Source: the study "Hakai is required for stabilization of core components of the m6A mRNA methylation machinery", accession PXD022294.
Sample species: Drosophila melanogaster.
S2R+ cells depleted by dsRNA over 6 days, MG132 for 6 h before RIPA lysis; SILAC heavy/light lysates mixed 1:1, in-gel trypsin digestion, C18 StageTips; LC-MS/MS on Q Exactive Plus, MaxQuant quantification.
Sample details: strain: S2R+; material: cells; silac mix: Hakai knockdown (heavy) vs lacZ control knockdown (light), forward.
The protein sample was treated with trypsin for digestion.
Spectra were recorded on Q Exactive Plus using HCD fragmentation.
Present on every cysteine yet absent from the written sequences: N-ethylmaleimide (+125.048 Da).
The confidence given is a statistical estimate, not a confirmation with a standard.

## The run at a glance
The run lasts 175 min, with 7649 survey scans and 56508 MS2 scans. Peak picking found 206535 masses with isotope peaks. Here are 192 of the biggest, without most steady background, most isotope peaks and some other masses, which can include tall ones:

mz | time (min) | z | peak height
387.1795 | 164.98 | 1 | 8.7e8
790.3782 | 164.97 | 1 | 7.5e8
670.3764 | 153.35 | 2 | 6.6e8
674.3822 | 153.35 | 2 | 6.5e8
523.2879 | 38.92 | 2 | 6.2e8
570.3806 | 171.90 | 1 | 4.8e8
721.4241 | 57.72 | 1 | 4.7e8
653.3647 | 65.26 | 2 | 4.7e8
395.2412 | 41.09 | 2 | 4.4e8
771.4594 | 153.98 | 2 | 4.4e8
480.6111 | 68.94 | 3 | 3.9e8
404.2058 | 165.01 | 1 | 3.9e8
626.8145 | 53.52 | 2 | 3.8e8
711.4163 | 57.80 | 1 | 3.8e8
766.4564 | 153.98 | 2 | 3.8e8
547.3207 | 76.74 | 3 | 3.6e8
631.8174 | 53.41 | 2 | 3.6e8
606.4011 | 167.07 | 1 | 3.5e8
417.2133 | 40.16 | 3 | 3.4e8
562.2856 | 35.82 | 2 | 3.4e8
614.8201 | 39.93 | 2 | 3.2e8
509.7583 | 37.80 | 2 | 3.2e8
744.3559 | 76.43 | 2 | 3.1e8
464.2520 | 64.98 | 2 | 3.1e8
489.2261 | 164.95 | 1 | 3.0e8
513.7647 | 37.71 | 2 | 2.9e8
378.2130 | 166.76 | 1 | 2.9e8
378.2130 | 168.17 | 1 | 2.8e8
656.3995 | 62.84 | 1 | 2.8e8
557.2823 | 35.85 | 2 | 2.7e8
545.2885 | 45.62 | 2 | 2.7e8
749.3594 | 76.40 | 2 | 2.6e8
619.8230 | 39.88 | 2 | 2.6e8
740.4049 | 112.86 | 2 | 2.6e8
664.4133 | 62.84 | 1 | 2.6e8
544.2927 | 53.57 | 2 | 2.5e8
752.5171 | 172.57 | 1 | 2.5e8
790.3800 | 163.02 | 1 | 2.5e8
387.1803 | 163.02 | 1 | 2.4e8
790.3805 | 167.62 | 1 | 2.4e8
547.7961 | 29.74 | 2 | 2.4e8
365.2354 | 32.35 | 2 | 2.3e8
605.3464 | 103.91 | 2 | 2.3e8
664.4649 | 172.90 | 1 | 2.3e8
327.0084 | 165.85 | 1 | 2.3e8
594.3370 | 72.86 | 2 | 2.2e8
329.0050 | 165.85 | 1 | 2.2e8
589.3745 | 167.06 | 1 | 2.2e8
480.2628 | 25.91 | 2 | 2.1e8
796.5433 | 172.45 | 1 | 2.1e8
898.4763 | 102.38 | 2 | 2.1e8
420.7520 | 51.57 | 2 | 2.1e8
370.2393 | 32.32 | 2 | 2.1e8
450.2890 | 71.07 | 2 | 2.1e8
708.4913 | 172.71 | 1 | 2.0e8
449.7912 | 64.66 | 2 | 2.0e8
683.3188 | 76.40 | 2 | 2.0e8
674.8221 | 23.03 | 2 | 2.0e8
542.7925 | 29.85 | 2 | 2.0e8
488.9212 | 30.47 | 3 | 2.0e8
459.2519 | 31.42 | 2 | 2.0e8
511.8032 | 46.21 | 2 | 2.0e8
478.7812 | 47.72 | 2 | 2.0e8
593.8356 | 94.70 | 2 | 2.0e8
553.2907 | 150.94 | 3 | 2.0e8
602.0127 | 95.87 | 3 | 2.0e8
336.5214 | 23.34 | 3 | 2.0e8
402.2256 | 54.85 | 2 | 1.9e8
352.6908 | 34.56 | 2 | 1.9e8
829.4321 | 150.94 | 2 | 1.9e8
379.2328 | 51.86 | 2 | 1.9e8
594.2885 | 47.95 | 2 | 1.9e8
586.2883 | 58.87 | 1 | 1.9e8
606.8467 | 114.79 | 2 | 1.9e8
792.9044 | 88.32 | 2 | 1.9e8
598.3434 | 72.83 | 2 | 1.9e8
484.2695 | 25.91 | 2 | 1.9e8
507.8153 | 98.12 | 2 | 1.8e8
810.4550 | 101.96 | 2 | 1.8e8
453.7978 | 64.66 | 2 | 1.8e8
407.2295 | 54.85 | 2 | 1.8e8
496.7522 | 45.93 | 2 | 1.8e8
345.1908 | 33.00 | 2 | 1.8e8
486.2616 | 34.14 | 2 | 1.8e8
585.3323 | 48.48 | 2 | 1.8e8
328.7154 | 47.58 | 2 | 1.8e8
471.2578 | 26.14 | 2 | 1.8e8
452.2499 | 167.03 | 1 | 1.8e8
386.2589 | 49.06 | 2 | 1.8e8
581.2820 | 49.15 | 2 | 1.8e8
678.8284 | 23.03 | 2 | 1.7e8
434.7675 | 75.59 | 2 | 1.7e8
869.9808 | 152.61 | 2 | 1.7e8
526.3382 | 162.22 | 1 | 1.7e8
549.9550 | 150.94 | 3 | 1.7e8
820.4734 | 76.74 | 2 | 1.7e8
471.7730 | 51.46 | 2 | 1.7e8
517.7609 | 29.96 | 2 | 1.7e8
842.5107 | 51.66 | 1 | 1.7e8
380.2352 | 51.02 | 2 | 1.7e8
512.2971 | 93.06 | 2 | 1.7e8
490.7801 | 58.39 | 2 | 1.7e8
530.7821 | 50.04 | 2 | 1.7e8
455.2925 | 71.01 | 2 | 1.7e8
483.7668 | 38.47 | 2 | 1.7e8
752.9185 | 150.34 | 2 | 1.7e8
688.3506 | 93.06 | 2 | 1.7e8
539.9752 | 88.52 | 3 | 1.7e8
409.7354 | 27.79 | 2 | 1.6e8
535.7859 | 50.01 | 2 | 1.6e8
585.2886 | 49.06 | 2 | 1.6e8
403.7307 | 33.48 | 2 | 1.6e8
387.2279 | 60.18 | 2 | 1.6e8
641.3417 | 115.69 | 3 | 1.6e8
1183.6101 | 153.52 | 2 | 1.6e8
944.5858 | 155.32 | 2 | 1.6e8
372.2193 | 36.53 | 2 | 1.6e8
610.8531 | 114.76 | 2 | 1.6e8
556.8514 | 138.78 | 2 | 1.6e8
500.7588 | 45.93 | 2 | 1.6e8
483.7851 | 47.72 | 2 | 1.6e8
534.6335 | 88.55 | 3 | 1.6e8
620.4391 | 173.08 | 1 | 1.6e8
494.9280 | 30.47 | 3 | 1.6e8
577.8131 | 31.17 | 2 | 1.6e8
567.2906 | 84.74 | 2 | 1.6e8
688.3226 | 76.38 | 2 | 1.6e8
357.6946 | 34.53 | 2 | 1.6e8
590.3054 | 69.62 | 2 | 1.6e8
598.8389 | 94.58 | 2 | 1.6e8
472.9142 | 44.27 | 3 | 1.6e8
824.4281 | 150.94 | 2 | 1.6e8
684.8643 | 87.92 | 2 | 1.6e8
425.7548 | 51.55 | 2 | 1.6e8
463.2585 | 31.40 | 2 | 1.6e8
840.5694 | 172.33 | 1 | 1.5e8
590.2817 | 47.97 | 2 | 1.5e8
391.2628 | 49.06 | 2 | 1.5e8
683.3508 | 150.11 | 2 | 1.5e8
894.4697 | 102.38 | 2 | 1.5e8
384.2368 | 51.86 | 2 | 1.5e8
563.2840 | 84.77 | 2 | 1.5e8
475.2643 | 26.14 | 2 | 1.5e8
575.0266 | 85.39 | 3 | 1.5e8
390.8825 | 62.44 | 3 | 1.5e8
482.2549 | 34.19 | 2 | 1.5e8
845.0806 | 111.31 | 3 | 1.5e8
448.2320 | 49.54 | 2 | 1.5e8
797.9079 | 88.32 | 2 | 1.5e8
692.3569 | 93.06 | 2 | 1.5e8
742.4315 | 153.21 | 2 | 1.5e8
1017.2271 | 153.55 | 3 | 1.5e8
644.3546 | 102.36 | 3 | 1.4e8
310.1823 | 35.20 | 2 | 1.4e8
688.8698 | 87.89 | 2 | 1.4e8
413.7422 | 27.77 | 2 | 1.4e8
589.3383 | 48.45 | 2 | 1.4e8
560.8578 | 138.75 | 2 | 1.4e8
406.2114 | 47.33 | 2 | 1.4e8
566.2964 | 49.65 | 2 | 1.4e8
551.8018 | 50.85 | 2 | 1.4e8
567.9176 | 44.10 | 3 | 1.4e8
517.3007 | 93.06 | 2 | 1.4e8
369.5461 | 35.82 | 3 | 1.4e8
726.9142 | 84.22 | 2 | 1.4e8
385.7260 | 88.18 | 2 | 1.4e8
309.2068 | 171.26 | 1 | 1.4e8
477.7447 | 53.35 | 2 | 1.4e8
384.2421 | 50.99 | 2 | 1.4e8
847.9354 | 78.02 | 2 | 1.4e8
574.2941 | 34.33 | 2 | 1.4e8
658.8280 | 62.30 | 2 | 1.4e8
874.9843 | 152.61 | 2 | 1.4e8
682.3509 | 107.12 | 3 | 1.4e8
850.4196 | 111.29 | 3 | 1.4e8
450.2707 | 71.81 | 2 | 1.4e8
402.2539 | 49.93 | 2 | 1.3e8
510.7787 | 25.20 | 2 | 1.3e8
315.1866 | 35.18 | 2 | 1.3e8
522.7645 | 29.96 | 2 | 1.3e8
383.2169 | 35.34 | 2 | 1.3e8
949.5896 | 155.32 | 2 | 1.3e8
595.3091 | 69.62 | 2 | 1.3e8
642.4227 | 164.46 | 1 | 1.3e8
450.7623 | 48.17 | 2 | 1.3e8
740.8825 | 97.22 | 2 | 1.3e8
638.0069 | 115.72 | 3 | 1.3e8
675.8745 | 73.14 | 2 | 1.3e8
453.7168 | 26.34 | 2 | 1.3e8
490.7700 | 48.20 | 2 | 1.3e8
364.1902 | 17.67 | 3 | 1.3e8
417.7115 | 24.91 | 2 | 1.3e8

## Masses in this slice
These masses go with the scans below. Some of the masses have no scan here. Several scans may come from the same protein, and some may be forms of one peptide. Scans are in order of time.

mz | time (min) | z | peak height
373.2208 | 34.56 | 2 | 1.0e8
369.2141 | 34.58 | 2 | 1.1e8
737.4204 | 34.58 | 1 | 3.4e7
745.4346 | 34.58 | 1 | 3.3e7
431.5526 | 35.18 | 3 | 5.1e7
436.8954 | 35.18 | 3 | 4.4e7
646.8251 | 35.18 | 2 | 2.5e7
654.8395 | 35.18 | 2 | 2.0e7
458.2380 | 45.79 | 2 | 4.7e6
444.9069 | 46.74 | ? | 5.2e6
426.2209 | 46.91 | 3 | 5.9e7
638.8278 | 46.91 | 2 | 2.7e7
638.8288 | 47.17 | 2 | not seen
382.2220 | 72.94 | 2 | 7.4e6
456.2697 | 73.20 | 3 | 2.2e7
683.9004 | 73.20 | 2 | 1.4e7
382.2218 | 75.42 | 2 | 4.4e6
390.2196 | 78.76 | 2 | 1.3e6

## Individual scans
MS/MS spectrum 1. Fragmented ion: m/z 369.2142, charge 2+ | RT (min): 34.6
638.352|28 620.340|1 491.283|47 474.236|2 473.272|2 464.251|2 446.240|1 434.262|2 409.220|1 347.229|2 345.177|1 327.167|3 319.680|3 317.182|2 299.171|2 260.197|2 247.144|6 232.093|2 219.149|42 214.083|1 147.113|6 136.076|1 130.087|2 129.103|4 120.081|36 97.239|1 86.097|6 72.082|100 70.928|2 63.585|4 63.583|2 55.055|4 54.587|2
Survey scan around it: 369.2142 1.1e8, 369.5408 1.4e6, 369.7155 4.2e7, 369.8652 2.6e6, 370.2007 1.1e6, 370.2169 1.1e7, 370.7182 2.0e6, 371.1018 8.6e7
Proposed peptides:
  VFGSSIK [0.99]
Labelled peaks: 72.082 V immonium, 86.097 L/I immonium, 120.081 F immonium, 129.103 y1-H2O, 130.087 y1-NH3, 147.113 y1, 214.083 int GSS-H2O, 219.149 a2, 232.093 int GSS, 247.144 b2, 260.197 y2, 319.680 y6 2+, 345.177 int GSSI, 347.229 y3, 434.262 y4, 473.272 y5-H2O, 491.283 y5, 620.340 y6-H2O, 638.352 y6

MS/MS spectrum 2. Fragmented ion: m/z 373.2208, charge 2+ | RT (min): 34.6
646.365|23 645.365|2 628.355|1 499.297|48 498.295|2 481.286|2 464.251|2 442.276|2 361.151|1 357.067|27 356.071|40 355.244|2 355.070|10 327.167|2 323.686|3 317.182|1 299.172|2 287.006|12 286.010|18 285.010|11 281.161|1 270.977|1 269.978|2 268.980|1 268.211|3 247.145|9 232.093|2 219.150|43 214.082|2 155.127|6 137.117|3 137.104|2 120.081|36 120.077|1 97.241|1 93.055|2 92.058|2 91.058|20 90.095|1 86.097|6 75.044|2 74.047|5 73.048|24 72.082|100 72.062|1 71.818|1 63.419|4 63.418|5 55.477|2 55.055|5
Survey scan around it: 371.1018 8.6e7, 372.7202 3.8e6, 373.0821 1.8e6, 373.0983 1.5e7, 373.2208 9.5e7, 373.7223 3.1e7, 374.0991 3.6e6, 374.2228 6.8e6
Against scan 1, this peptide measures about 8.01 Da heavier. The peaks in common include scan 1's b2. Shifted by that mass: that scan's y1 to 155.127, y2 to 268.211, y3 to 355.244, y4 to 442.276, y5 to 499.297.
Proposed peptides:
  VFGSSIK[Label:13C(6)15N(2)] [0.99]
Labelled peaks: 72.082 V immonium, 86.097 L/I immonium, 120.081 F immonium, 137.117 y1-H2O, 155.127 y1, 214.082 int GSS-H2O, 219.150 a2, 232.093 int GSS, 247.145 b2, 268.211 y2, 323.686 y6 2+, 355.244 y3, 442.276 y4, 481.286 y5-H2O, 499.297 y5, 628.355 y6-H2O, 646.365 y6

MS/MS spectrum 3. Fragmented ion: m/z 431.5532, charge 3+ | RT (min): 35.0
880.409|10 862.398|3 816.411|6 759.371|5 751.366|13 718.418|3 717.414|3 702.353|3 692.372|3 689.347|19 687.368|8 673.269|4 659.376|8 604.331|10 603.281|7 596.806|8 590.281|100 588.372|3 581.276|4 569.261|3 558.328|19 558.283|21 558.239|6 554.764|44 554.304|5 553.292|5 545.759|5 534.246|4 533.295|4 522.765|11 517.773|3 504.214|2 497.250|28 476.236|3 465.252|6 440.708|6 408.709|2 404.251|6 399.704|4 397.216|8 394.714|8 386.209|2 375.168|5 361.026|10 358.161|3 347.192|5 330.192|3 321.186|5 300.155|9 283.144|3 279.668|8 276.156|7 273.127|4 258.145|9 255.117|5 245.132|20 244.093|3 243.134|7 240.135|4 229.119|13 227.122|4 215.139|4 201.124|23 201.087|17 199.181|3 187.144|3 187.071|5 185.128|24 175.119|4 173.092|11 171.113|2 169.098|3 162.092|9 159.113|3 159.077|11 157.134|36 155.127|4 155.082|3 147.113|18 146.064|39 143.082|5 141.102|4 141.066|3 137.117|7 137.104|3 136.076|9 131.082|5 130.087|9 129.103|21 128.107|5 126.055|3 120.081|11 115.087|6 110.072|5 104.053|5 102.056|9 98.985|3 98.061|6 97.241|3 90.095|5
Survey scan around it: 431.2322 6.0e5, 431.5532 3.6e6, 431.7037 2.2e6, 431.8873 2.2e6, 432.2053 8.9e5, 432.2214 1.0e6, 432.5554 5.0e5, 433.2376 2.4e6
Proposed peptides:
  IADLEM[Oxidation]AEKEK [0.99]
Labelled peaks: 102.056 E immonium, 104.053 M immonium, 129.103 y1-H2O, 130.087 y1-NH3, 147.113 y1, 157.134 a2, 185.128 b2, 258.145 y2-H2O, 276.156 y2, 300.155 b3, 358.161 int DLE, 404.251 y3, 408.709 y7-CH4SO 2+, 440.708 y7 2+, 465.252 y8-CH4SO 2+, 497.250 y8 2+, 522.765 y9-CH4SO 2+, 533.295 y4, 545.759 y9-H2O 2+, 554.764 y9 2+, 558.283 y10-CH4SO 2+, 581.276 y10-H2O 2+, 590.281 y10 2+, 604.331 y5, 687.368 y6-CH4SO, 751.366 y6, 816.411 y7-CH4SO, 862.398 y7-H2O, 880.409 y7

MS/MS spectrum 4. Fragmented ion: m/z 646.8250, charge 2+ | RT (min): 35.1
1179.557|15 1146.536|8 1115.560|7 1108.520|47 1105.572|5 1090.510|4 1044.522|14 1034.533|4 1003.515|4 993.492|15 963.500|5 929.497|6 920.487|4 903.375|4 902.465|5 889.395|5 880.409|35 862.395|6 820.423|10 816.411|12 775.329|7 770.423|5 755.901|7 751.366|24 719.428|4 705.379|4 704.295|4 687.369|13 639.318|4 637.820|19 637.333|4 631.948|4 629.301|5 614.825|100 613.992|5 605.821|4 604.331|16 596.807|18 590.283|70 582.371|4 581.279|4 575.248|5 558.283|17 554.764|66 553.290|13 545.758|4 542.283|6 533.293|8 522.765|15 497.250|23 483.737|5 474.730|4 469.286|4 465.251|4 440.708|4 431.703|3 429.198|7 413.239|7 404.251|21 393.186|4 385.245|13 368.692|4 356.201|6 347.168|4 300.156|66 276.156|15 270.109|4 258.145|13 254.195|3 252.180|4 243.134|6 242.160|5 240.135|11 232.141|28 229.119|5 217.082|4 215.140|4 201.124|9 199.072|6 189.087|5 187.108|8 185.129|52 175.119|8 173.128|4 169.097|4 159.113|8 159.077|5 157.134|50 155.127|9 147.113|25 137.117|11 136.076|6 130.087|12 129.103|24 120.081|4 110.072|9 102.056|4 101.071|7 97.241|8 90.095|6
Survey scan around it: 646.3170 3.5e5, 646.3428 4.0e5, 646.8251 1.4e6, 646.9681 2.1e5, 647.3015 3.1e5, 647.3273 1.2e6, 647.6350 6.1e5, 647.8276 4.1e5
The same neutral mass as scan 3, at another charge and at about the same time. Recurring here: scan 3's y4, y5, y6, y7, y7 2+, y8 2+, y9 2+ and y10 2+.
Proposed peptides:
  IADLEM[Oxidation]AEKEK [0.99]
Labelled peaks: 102.056 E immonium, 129.103 y1-H2O, 130.087 y1-NH3, 147.113 y1, 157.134 a2, 185.129 b2, 201.124 int DL-CO, 215.140 int LE-CO, 229.119 int DL, 243.134 int LE, 258.145 y2-H2O, 276.156 y2, 300.156 b3, 385.245 a4, 404.251 y3, 413.239 b4, 429.198 int ADLE, 431.703 y7-H2O 2+, 440.708 y7 2+, 465.251 y8-CH4SO 2+, 497.250 y8 2+, 522.765 y9-CH4SO 2+, 533.293 y4, 542.283 b5, 545.758 y9-H2O 2+, 554.764 y9 2+, 558.283 y10-CH4SO 2+, 581.279 y10-H2O 2+, 590.283 y10 2+, 604.331 y5, 614.825 precursor-CH4SO 2+, 637.820 precursor-H2O 2+, 687.369 y6-CH4SO, 751.366 y6, 816.411 y7-CH4SO, 862.395 y7-H2O, 880.409 y7, 889.395 b8, 929.497 y8-CH4SO, 993.492 y8, 1044.522 y9-CH4SO, 1090.510 y9-H2O, 1108.520 y9, 1115.560 y10-CH4SO, 1146.536 b10, 1179.557 y10

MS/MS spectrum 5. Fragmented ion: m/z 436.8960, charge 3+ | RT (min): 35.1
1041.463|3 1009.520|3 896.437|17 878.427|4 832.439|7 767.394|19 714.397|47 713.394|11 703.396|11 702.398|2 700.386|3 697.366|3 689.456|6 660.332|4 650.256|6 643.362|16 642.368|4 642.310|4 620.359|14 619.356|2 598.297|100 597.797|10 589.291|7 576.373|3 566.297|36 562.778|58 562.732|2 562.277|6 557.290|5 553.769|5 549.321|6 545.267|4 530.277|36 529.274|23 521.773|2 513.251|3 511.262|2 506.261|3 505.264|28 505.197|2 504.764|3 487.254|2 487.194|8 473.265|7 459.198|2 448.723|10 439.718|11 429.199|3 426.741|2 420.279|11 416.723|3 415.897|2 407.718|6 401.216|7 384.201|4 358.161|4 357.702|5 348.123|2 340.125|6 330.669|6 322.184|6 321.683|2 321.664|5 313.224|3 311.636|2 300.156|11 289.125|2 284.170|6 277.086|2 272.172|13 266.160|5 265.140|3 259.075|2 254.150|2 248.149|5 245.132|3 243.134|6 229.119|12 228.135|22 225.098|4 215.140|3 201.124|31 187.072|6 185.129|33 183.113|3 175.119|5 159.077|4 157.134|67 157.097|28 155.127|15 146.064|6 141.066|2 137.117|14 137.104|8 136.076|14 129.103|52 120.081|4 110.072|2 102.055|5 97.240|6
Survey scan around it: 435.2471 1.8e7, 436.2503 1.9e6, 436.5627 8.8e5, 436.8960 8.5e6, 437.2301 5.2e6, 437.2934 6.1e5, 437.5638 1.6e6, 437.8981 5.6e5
Compared with scan 3, this peptide measures about 16.03 Da heavier. Shared peaks include scan 3's b2 and b3. Moved by the same mass: that scan's y3 to 420.279, y4 to 549.321, y5 to 620.359, y6 to 767.394, y7 to 896.437.
Proposed peptides:
  IADLEM[Oxidation]AEK[Label:13C(6)15N(2)]EK[Label:13C(6)15N(2)] [0.99]
Labelled peaks: 102.055 E immonium, 137.117 y1-H2O, 155.127 y1, 157.134 a2, 159.077 int AD-CO, 185.129 b2, 187.072 int AD, 201.124 int DL-CO, 215.140 int LE-CO, 229.119 int DL, 243.134 int LE, 259.075 int EM[Oxidation]-H2O, 266.160 y2-H2O, 277.086 int EM[Oxidation], 284.170 y2, 300.156 b3, 348.123 int EM[Oxidation]A, 358.161 int DLE, 384.201 y6 2+, 416.723 y7-CH4SO 2+, 420.279 y3, 429.199 int ADLE, 439.718 y7-H2O 2+, 448.723 y7 2+, 473.265 y8-CH4SO 2+, 505.197 int DLEM[Oxidation], 505.264 y8 2+, 549.321 y4, 553.769 y9-H2O 2+, 562.778 y9 2+, 566.297 y10-CH4SO 2+, 589.291 y10-H2O 2+, 598.297 y10 2+, 620.359 y5, 703.396 y6-CH4SO, 767.394 y6, 832.439 y7-CH4SO, 878.427 y7-H2O, 896.437 y7, 1009.520 y8

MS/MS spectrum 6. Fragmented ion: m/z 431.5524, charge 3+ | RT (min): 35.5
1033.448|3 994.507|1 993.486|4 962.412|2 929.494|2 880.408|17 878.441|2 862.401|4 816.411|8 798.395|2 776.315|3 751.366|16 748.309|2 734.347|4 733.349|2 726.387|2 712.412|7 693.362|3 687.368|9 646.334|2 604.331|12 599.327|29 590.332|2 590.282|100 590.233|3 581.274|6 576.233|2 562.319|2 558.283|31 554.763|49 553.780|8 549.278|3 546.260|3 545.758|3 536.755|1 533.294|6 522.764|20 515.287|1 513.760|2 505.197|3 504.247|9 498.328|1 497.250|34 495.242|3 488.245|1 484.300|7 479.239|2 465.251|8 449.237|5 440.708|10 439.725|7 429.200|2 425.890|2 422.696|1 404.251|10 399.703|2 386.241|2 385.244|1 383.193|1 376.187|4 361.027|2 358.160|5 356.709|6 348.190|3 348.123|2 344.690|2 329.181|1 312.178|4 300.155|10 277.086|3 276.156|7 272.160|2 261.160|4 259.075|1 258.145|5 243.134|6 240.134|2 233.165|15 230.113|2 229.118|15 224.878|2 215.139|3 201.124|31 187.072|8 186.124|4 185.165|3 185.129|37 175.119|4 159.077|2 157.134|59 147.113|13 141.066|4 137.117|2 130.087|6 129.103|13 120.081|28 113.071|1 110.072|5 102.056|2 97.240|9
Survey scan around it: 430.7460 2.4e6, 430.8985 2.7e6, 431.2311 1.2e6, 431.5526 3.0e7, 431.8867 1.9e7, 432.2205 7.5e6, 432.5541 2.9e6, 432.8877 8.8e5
The same neutral mass as scan 4, in a different charge state and at about the same time. Shared peaks include scan 4's y5, y6, y7, y7 2+, y8, y8 2+, y9 2+ and y10 2+.
Proposed peptides:
  IADLEM[Oxidation]AEKEK [0.99]
Labelled peaks: 102.056 E immonium, 129.103 y1-H2O, 130.087 y1-NH3, 147.113 y1, 157.134 a2, 159.077 int AD-CO, 185.129 b2, 187.072 int AD, 201.124 int DL-CO, 215.139 int LE-CO, 229.118 int DL, 243.134 int LE, 258.145 y2-H2O, 259.075 int EM[Oxidation]-H2O, 272.160 a3, 276.156 y2, 277.086 int EM[Oxidation], 300.155 b3, 329.181 int AEK, 348.123 int EM[Oxidation]A, 358.160 int DLE, 376.187 y6 2+, 386.241 y3-H2O, 404.251 y3, 429.200 int ADLE, 440.708 y7 2+, 465.251 y8-CH4SO 2+, 488.245 y8-H2O 2+, 497.250 y8 2+, 505.197 int DLEM[Oxidation], 515.287 y4-H2O, 522.764 y9-CH4SO 2+, 533.294 y4, 545.758 y9-H2O 2+, 546.260 y9-H2O 2+ isotope, 554.763 y9 2+, 558.283 y10-CH4SO 2+, 581.274 y10-H2O 2+, 590.282 y10 2+, 604.331 y5, 687.368 y6-CH4SO, 733.349 y6-H2O, 751.366 y6, 816.411 y7-CH4SO, 862.401 y7-H2O, 880.408 y7, 929.494 y8-CH4SO, 993.486 y8

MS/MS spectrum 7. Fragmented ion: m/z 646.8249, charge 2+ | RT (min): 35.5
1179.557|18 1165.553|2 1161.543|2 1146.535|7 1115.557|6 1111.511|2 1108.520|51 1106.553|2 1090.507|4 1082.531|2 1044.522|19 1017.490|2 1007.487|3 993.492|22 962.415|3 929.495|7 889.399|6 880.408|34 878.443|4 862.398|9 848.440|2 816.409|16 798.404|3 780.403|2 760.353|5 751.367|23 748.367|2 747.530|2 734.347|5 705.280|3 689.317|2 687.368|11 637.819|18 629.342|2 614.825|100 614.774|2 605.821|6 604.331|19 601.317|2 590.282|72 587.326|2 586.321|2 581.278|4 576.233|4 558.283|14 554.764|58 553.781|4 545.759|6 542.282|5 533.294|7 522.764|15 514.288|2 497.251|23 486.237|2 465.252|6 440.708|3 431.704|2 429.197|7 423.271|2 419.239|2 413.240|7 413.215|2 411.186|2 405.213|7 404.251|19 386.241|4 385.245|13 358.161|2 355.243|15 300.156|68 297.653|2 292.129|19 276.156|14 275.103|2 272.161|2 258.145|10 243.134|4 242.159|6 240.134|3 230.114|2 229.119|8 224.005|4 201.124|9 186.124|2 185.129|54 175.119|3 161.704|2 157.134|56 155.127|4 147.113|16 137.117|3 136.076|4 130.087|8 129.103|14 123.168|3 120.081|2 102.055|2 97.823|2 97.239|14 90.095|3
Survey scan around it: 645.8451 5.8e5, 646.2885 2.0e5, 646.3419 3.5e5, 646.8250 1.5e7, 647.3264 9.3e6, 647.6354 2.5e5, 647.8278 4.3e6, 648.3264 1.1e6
Same neutral mass as scan 6, in a different charge state and at about the same time. Shared peaks include scan 6's y5, y6, y7, y7 2+, y8, y8 2+, y9 2+ and y10 2+.
Proposed peptides:
  IADLEM[Oxidation]AEKEK [0.99]
Labelled peaks: 102.055 E immonium, 129.103 y1-H2O, 130.087 y1-NH3, 147.113 y1, 157.134 a2, 185.129 b2, 201.124 int DL-CO, 229.119 int DL, 243.134 int LE, 258.145 y2-H2O, 272.161 a3, 276.156 y2, 300.156 b3, 358.161 int DLE, 385.245 a4, 386.241 y3-H2O, 404.251 y3, 413.240 b4, 429.197 int ADLE, 431.704 y7-H2O 2+, 440.708 y7 2+, 465.252 y8-CH4SO 2+, 497.251 y8 2+, 514.288 a5, 522.764 y9-CH4SO 2+, 533.294 y4, 542.282 b5, 545.759 y9-H2O 2+, 554.764 y9 2+, 558.283 y10-CH4SO 2+, 581.278 y10-H2O 2+, 586.321 y5-H2O, 590.282 y10 2+, 604.331 y5, 614.825 precursor-CH4SO 2+, 637.819 precursor-H2O 2+, 687.368 y6-CH4SO, 689.317 b6, 751.367 y6, 760.353 b7, 816.409 y7-CH4SO, 862.398 y7-H2O, 880.408 y7, 889.399 b8, 929.495 y8-CH4SO, 993.492 y8, 1017.490 b9, 1044.522 y9-CH4SO, 1082.531 b10-CH4SO, 1090.507 y9-H2O, 1108.520 y9, 1115.557 y10-CH4SO, 1146.535 b10, 1161.543 y10-H2O, 1179.557 y10

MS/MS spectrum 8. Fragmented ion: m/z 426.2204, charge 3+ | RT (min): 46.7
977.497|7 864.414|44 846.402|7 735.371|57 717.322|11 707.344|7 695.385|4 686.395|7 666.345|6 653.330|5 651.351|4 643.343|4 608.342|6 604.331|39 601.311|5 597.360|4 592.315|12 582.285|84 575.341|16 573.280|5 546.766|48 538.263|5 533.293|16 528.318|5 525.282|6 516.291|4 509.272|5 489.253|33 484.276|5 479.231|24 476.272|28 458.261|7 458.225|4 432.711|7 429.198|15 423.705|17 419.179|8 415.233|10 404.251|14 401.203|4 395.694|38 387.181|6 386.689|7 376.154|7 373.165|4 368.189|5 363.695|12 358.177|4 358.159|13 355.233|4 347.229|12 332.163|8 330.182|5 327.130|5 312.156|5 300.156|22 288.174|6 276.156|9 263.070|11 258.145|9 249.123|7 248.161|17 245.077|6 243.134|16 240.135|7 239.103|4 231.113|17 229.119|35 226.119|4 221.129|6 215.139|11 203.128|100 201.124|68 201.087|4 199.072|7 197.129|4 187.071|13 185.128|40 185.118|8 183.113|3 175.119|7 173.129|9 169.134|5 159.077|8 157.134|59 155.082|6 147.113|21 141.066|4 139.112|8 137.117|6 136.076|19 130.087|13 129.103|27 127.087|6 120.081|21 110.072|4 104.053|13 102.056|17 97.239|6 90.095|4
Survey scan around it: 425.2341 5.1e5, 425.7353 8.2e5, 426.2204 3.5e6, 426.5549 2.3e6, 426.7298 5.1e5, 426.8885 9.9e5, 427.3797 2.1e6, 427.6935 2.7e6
Against scan 7, the neutral mass is about 16.00 Da lighter. Shared peaks include scan 7's b2, b3, y1, y2, y3, y4 and y5. Shifted by that mass, divided by the ion's charge: that scan's y6 to 735.371, y7 to 864.414, y7 2+ to 432.711, y8 to 977.497, y8 2+ to 489.253.
Proposed peptides:
  IADLEMAEKEK [0.99]
Labelled peaks: 102.056 E immonium, 104.053 M immonium, 129.103 y1-H2O, 130.087 y1-NH3, 147.113 y1, 157.134 a2, 159.077 int AD-CO, 185.128 b2, 187.071 int AD, 201.087 int AE, 201.124 int DL-CO, 215.139 int LE-CO, 229.119 int DL, 243.134 int LE, 258.145 y2-H2O, 276.156 y2, 300.156 b3, 358.159 int DLE, 368.189 y6 2+, 404.251 y3, 423.705 y7-H2O 2+, 429.198 int ADLE, 432.711 y7 2+, 458.225 int AEKE, 489.253 y8 2+, 533.293 y4, 546.766 y9 2+, 573.280 y10-H2O 2+, 582.285 y10 2+, 604.331 y5, 735.371 y6, 846.402 y7-H2O, 864.414 y7, 977.497 y8

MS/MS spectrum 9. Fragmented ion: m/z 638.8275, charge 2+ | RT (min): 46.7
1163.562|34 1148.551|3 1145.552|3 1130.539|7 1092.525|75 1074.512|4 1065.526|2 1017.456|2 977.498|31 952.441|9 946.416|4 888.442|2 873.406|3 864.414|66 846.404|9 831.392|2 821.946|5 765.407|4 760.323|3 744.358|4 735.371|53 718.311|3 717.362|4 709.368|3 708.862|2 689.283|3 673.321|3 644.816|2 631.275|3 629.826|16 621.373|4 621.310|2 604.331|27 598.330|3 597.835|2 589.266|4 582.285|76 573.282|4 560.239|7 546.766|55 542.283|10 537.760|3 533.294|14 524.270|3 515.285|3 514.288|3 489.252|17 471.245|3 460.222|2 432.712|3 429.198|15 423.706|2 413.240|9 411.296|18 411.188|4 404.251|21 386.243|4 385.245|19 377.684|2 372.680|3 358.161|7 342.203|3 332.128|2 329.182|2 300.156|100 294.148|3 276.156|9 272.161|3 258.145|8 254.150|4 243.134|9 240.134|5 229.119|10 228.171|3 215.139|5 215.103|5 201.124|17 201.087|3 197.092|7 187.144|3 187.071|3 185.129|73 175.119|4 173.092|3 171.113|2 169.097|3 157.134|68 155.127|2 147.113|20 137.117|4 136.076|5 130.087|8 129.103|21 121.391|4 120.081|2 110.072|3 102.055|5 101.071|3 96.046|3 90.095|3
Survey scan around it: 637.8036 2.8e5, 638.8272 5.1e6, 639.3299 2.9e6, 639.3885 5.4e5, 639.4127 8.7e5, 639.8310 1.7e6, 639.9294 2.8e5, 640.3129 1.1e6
The same neutral mass as scan 8, in a different charge state and at about the same time. The peaks in common include scan 8's y5, y6, y7, y7 2+, y8, y8 2+, y9 2+ and y10 2+.
Proposed peptides:
  IADLEMAEKEK [0.99]
Labelled peaks: 102.055 E immonium, 129.103 y1-H2O, 130.087 y1-NH3, 147.113 y1, 157.134 a2, 173.092 int AE-CO, 185.129 b2, 187.071 int AD, 201.087 int AE, 201.124 int DL-CO, 215.139 int LE-CO, 229.119 int DL, 243.134 int LE, 258.145 y2-H2O, 272.161 a3, 276.156 y2, 300.156 b3, 329.182 int AEK, 332.128 int EMA, 358.161 int DLE, 385.245 a4, 386.243 y3-H2O, 404.251 y3, 413.240 b4, 423.706 y7-H2O 2+, 429.198 int ADLE, 432.712 y7 2+, 460.222 int MAEK, 489.252 y8 2+, 514.288 a5, 515.285 y4-H2O, 524.270 b5-H2O, 533.294 y4, 537.760 y9-H2O 2+, 542.283 b5, 546.766 y9 2+, 573.282 y10-H2O 2+, 582.285 y10 2+, 604.331 y5, 629.826 precursor-H2O 2+, 673.321 b6, 717.362 y6-H2O, 735.371 y6, 744.358 b7, 846.404 y7-H2O, 864.414 y7, 873.406 b8, 977.498 y8, 1074.512 y9-H2O, 1092.525 y9, 1130.539 b10, 1145.552 y10-H2O, 1163.562 y10

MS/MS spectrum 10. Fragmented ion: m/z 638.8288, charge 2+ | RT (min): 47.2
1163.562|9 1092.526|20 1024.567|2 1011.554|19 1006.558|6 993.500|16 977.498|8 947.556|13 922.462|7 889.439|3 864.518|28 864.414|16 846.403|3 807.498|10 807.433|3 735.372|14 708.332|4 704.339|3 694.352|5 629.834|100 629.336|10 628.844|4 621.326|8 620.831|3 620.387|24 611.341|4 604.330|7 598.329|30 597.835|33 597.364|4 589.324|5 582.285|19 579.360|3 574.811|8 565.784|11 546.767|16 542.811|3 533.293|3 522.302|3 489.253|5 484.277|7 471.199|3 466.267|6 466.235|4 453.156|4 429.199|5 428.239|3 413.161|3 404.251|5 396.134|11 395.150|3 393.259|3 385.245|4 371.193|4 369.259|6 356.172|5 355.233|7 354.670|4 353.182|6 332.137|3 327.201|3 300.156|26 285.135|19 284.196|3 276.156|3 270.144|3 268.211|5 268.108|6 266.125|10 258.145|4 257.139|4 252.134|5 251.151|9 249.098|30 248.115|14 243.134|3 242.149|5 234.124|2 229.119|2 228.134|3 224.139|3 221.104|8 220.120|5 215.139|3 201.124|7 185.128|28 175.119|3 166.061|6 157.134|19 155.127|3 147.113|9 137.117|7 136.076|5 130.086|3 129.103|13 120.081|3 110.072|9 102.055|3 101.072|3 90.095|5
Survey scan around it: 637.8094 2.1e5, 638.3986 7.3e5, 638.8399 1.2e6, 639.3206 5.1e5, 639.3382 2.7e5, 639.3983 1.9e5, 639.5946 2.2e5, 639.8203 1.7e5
Same precursor as scan 9 and at about the same time. Shared peaks include scan 9's y6, y7, y8, y8 2+, y9, y9 2+, y10 and y10 2+.
Proposed peptides:
  IADLEMAEKEK [0.99]
Labelled peaks: 102.055 E immonium, 129.103 y1-H2O, 130.086 y1-NH3, 147.113 y1, 157.134 a2, 185.128 b2, 258.145 y2-H2O, 276.156 y2, 300.156 b3, 404.251 y3, 429.199 int ADLE, 489.253 y8 2+, 533.293 y4, 546.767 y9 2+, 582.285 y10 2+, 604.330 y5, 735.372 y6, 846.403 y7-H2O, 864.414 y7, 977.498 y8, 1092.526 y9, 1163.562 y10

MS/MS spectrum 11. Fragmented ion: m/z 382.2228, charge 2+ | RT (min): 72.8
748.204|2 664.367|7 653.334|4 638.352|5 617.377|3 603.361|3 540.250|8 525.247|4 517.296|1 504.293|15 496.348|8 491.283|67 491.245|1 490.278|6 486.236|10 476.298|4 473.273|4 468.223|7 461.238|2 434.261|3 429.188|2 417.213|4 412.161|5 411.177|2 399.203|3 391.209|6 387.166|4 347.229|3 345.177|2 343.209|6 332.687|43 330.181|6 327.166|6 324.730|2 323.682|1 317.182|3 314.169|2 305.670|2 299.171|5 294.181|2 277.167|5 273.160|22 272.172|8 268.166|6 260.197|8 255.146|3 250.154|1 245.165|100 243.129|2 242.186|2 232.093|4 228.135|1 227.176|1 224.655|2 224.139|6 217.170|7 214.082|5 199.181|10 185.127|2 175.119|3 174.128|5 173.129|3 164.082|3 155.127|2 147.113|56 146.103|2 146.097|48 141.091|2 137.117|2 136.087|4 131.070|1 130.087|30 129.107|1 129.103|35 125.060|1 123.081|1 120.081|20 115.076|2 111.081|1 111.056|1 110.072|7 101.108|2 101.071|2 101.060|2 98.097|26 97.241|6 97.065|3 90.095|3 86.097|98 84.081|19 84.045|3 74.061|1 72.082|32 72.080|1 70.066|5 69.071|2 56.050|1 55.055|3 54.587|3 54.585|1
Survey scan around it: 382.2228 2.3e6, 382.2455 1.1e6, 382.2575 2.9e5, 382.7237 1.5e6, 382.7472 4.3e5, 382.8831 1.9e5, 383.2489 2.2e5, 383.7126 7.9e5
Compared with scan 1, this peptide measures about 26.02 Da heavier. The peaks in common include that scan's y1, y2, y3, y4, y5 and y6. Moved by the same mass: that scan's b2 to 273.160.
Proposed peptides:
  [Delta:H(2)C(2)]-VFGSSIK [0.80]
Labelled peaks: 72.082 V immonium, 84.081 K-NH3 immonium, 86.097 L/I immonium, 98.097 a1, 101.108 K immonium, 120.081 F immonium, 129.103 y1-H2O, 130.087 y1-NH3, 147.113 y1, 214.082 int GSS-H2O, 232.093 int GSS, 242.186 y2-H2O, 245.165 a2, 255.146 b2-H2O, 260.197 y2, 273.160 b2, 330.181 b3, 345.177 int GSSI, 347.229 y3, 399.203 b4-H2O, 417.213 b4, 434.261 y4, 473.273 y5-H2O, 486.236 b5-H2O, 491.283 y5, 638.352 y6

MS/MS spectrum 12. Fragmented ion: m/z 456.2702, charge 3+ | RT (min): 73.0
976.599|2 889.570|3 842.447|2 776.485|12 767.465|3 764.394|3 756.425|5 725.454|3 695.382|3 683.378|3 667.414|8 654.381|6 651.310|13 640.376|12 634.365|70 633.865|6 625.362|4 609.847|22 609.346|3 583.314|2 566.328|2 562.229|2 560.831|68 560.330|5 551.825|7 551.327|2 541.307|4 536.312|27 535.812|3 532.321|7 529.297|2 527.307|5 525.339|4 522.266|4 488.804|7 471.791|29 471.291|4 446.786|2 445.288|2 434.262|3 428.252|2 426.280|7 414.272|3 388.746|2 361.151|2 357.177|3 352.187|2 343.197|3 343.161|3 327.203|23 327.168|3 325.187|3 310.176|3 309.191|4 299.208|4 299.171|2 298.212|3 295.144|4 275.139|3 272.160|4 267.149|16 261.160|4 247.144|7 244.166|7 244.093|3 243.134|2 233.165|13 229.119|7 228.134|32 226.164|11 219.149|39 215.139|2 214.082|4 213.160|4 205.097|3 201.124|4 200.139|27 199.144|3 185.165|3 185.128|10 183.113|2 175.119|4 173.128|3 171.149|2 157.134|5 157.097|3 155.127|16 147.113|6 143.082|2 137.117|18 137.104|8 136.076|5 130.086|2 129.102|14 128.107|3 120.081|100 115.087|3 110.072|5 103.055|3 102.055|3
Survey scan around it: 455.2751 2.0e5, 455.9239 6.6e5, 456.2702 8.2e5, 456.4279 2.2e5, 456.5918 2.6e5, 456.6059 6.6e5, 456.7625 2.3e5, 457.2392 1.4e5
Against scan 2, the neutral mass is about 621.36 Da heavier. Shared peaks include scan 2's b2 and y1. Moved by the same mass, divided by the ion's charge: scan 2's y2 to 889.570 (y8 here), y3 to 976.599 (y9 here), y6 2+ to 634.365 (y12 2+ here).
Proposed peptides:
  VFGSSIK[Label:13C(6)15N(2)]VDSLAK[Label:13C(6)15N(2)] [0.99]
Labelled peaks: 120.081 F immonium, 137.117 y1-H2O, 155.127 y1, 157.134 int LA-CO, 173.128 int SI-CO, 183.113 int SI-H2O, 185.128 int LA, 201.124 int SI, 205.097 int FG, 219.149 a2, 226.164 y2, 247.144 b2, 272.160 int SLA, 388.746 y7 2+, 426.280 y4, 445.288 y8 2+, 488.804 y9 2+, 532.321 y10 2+, 541.307 y5, 551.825 y11-H2O 2+, 560.831 y11 2+, 625.362 y12-H2O 2+, 634.365 y12 2+, 640.376 y6, 776.485 y7, 889.570 y8, 976.599 y9

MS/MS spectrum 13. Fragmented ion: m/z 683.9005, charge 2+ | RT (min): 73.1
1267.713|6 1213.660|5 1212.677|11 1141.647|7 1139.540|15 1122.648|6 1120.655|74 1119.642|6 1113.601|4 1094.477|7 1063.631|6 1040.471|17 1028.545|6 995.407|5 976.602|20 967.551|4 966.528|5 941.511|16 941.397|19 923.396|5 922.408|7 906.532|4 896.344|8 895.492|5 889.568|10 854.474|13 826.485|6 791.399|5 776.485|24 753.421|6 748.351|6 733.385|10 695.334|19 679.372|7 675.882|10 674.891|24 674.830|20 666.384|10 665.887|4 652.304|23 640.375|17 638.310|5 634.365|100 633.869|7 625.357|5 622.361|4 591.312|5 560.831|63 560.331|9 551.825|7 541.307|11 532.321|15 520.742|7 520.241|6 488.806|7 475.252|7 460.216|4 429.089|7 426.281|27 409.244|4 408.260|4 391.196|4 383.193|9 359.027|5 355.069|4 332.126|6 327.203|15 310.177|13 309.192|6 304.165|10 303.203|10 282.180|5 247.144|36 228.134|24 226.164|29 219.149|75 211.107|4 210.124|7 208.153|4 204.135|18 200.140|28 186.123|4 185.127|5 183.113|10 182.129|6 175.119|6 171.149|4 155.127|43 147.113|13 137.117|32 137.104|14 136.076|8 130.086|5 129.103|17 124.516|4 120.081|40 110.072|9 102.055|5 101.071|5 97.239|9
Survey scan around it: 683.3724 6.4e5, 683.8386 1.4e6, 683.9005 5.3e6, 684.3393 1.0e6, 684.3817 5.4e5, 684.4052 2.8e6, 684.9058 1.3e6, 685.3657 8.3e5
The same neutral mass as scan 12, at another charge and at about the same time. The peaks in common include scan 12's y6, y7, y8, y9, y9 2+, y10 2+, y11 2+ and y12 2+.
Proposed peptides:
  VFGSSIK[Label:13C(6)15N(2)]VDSLAK[Label:13C(6)15N(2)] [0.99]
Labelled peaks: 120.081 F immonium, 137.117 y1-H2O, 155.127 y1, 185.127 int LA, 208.153 y2-H2O, 219.149 a2, 226.164 y2, 247.144 b2, 304.165 b3, 391.196 b4, 426.281 y4, 460.216 b5-H2O, 488.806 y9 2+, 532.321 y10 2+, 541.307 y5, 551.825 y11-H2O 2+, 560.831 y11 2+, 591.312 b6, 622.361 y6-H2O, 625.357 y12-H2O 2+, 634.365 y12 2+, 640.375 y6, 674.891 precursor-H2O 2+, 776.485 y7, 826.485 b8, 889.568 y8, 941.511 b9, 976.602 y9, 1028.545 b10, 1063.631 y10, 1120.655 y11, 1212.677 b12, 1267.713 y12

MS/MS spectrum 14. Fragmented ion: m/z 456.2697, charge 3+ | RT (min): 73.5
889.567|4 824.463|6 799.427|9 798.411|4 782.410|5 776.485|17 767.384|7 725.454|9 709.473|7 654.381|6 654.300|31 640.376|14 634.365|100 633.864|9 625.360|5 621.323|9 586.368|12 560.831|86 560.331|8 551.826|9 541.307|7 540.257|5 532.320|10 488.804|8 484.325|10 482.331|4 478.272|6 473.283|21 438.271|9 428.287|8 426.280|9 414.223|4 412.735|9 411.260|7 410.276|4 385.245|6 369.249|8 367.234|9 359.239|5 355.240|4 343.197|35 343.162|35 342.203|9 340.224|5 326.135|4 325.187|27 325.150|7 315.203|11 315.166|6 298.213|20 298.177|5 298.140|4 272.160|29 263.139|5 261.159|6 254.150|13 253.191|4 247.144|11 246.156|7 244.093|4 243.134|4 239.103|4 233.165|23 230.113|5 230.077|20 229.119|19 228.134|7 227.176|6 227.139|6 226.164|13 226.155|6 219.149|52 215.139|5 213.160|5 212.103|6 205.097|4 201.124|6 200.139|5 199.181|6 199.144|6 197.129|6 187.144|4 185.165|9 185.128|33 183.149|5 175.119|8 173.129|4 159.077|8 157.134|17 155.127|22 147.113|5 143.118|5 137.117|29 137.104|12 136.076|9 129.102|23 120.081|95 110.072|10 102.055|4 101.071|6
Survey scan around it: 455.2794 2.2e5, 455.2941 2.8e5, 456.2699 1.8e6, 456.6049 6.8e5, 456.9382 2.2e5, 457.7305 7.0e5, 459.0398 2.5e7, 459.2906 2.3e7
Same neutral mass as scan 13, in a different charge state and at about the same time. The peaks in common include that scan's y5, y6, y7, y8, y9 2+, y10 2+, y11 2+ and y12 2+.
Proposed peptides:
  VFGSSIK[Label:13C(6)15N(2)]VDSLAK[Label:13C(6)15N(2)] [0.99]
Labelled peaks: 120.081 F immonium, 137.117 y1-H2O, 155.127 y1, 219.149 a2, 226.164 y2, 247.144 b2, 254.150 int SLA-H2O, 272.160 int SLA, 426.280 y4, 488.804 y9 2+, 532.320 y10 2+, 541.307 y5, 551.826 y11-H2O 2+, 560.831 y11 2+, 625.360 y12-H2O 2+, 634.365 y12 2+, 640.376 y6, 776.485 y7, 889.567 y8

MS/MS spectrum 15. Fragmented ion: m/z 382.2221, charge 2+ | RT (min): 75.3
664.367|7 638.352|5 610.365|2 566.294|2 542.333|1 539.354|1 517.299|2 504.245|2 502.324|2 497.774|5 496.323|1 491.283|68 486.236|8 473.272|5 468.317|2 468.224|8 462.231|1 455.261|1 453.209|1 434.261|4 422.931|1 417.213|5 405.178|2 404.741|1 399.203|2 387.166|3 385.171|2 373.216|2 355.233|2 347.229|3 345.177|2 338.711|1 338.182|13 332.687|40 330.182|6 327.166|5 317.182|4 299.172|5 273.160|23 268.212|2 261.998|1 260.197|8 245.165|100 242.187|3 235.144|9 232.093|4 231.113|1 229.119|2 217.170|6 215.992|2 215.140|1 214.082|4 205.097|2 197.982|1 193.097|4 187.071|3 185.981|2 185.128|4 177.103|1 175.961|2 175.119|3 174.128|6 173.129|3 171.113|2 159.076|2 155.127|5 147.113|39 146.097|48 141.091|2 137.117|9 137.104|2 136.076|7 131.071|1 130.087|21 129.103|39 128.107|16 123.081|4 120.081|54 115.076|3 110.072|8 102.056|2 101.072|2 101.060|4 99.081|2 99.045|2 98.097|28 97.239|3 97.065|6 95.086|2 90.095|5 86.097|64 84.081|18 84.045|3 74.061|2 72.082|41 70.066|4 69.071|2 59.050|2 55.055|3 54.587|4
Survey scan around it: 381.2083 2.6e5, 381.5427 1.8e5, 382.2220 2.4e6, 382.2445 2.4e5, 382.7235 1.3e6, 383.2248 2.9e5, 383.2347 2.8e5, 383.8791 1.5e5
Against scan 1, the neutral mass is about 26.02 Da heavier. Shared peaks include that scan's y1, y2, y3, y4, y5 and y6. Shifted by that mass: scan 1's b2 to 273.160.
Proposed peptides:
  [Delta:H(2)C(2)]-VFGSSIK [0.80]
Labelled peaks: 72.082 V immonium, 84.081 K-NH3 immonium, 86.097 L/I immonium, 98.097 a1, 120.081 F immonium, 129.103 y1-H2O, 130.087 y1-NH3, 147.113 y1, 177.103 int FG-CO, 205.097 int FG, 214.082 int GSS-H2O, 232.093 int GSS, 242.187 y2-H2O, 245.165 a2, 260.197 y2, 273.160 b2, 330.182 b3, 345.177 int GSSI, 347.229 y3, 373.216 precursor-H2O 2+, 399.203 b4-H2O, 417.213 b4, 434.261 y4, 473.272 y5-H2O, 486.236 b5-H2O, 491.283 y5, 504.245 b5, 638.352 y6

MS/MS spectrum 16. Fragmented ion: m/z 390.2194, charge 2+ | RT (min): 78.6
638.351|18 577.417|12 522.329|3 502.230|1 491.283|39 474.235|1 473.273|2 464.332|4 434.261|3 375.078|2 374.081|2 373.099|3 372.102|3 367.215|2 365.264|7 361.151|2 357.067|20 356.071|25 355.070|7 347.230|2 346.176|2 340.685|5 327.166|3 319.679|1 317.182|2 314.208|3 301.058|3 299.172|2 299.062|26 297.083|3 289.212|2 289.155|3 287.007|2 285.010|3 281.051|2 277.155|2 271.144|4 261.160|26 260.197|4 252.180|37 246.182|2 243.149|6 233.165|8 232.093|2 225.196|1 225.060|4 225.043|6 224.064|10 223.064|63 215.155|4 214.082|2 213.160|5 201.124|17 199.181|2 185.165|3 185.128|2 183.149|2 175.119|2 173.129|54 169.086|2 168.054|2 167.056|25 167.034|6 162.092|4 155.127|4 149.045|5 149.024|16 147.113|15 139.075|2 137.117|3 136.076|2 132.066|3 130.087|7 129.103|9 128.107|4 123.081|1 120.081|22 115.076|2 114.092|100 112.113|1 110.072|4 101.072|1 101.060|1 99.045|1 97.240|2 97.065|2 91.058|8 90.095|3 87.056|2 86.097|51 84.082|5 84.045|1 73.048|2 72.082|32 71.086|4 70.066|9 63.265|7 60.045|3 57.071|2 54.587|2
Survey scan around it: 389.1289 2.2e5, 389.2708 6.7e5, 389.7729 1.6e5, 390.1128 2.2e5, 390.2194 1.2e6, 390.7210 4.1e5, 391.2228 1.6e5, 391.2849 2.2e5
Compared with scan 1, the neutral mass is about 42.01 Da heavier. Recurring here: scan 1's y1, y2, y3, y4, y5, y6 and y6 2+. Moved by the same mass: that scan's b2 to 289.155.
Proposed peptides:
  [Acetyl]-VFGSSIK [0.70]
Labelled peaks: 60.045 S immonium, 72.082 V immonium, 84.082 K-NH3 immonium, 86.097 L/I immonium, 114.092 a1, 120.081 F immonium, 129.103 y1-H2O, 130.087 y1-NH3, 147.113 y1, 214.082 int GSS-H2O, 232.093 int GSS, 260.197 y2, 261.160 a2, 271.144 b2-H2O, 289.155 b2, 319.679 y6 2+, 346.176 b3, 347.230 y3, 434.261 y4, 473.273 y5-H2O, 491.283 y5, 502.230 b5-H2O, 638.351 y6

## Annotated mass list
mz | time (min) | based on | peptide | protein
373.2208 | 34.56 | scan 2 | VFGSSIK[Label:13C(6)15N(2)] | CCT2
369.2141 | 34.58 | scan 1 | VFGSSIK | CCT2
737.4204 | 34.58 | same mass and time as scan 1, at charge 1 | VFGSSIK | CCT2
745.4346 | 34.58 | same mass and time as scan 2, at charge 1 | VFGSSIK[Label:13C(6)15N(2)] | CCT2
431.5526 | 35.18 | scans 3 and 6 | IADLEM[Oxidation]AEKEK | CCT2
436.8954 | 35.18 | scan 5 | IADLEM[Oxidation]AEK[Label:13C(6)15N(2)]EK[Label:13C(6)15N(2)] | CCT2
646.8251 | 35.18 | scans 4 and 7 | IADLEM[Oxidation]AEKEK | CCT2
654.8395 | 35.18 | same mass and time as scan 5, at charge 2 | IADLEM[Oxidation]AEK[Label:13C(6)15N(2)]EK[Label:13C(6)15N(2)] | CCT2
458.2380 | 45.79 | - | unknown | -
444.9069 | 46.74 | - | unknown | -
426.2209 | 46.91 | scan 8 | IADLEMAEKEK | CCT2
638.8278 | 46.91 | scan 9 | IADLEMAEKEK | CCT2
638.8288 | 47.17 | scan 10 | IADLEMAEKEK | CCT2
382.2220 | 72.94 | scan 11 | [Delta:H(2)C(2)]-VFGSSIK (uncertain) | CCT2, if the peptide is right
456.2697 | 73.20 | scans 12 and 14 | VFGSSIK[Label:13C(6)15N(2)]VDSLAK[Label:13C(6)15N(2)] | CCT2
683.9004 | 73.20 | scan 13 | VFGSSIK[Label:13C(6)15N(2)]VDSLAK[Label:13C(6)15N(2)] | CCT2
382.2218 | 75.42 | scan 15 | [Delta:H(2)C(2)]-VFGSSIK (uncertain) | CCT2, if the peptide is right
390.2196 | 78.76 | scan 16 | [Acetyl]-VFGSSIK (uncertain) | CCT2, if the peptide is right

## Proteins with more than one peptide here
- Scans 1, 2, 3, 4, 5, 6, 7, 8, 9, 10, 12, 13 and 14: 3 peptides of T-complex protein 1 subunit beta (CCT2, Q9W392). These scans cover residues 251-274 of its 535 residues. Scans 11, 15 and 16 may belong here too.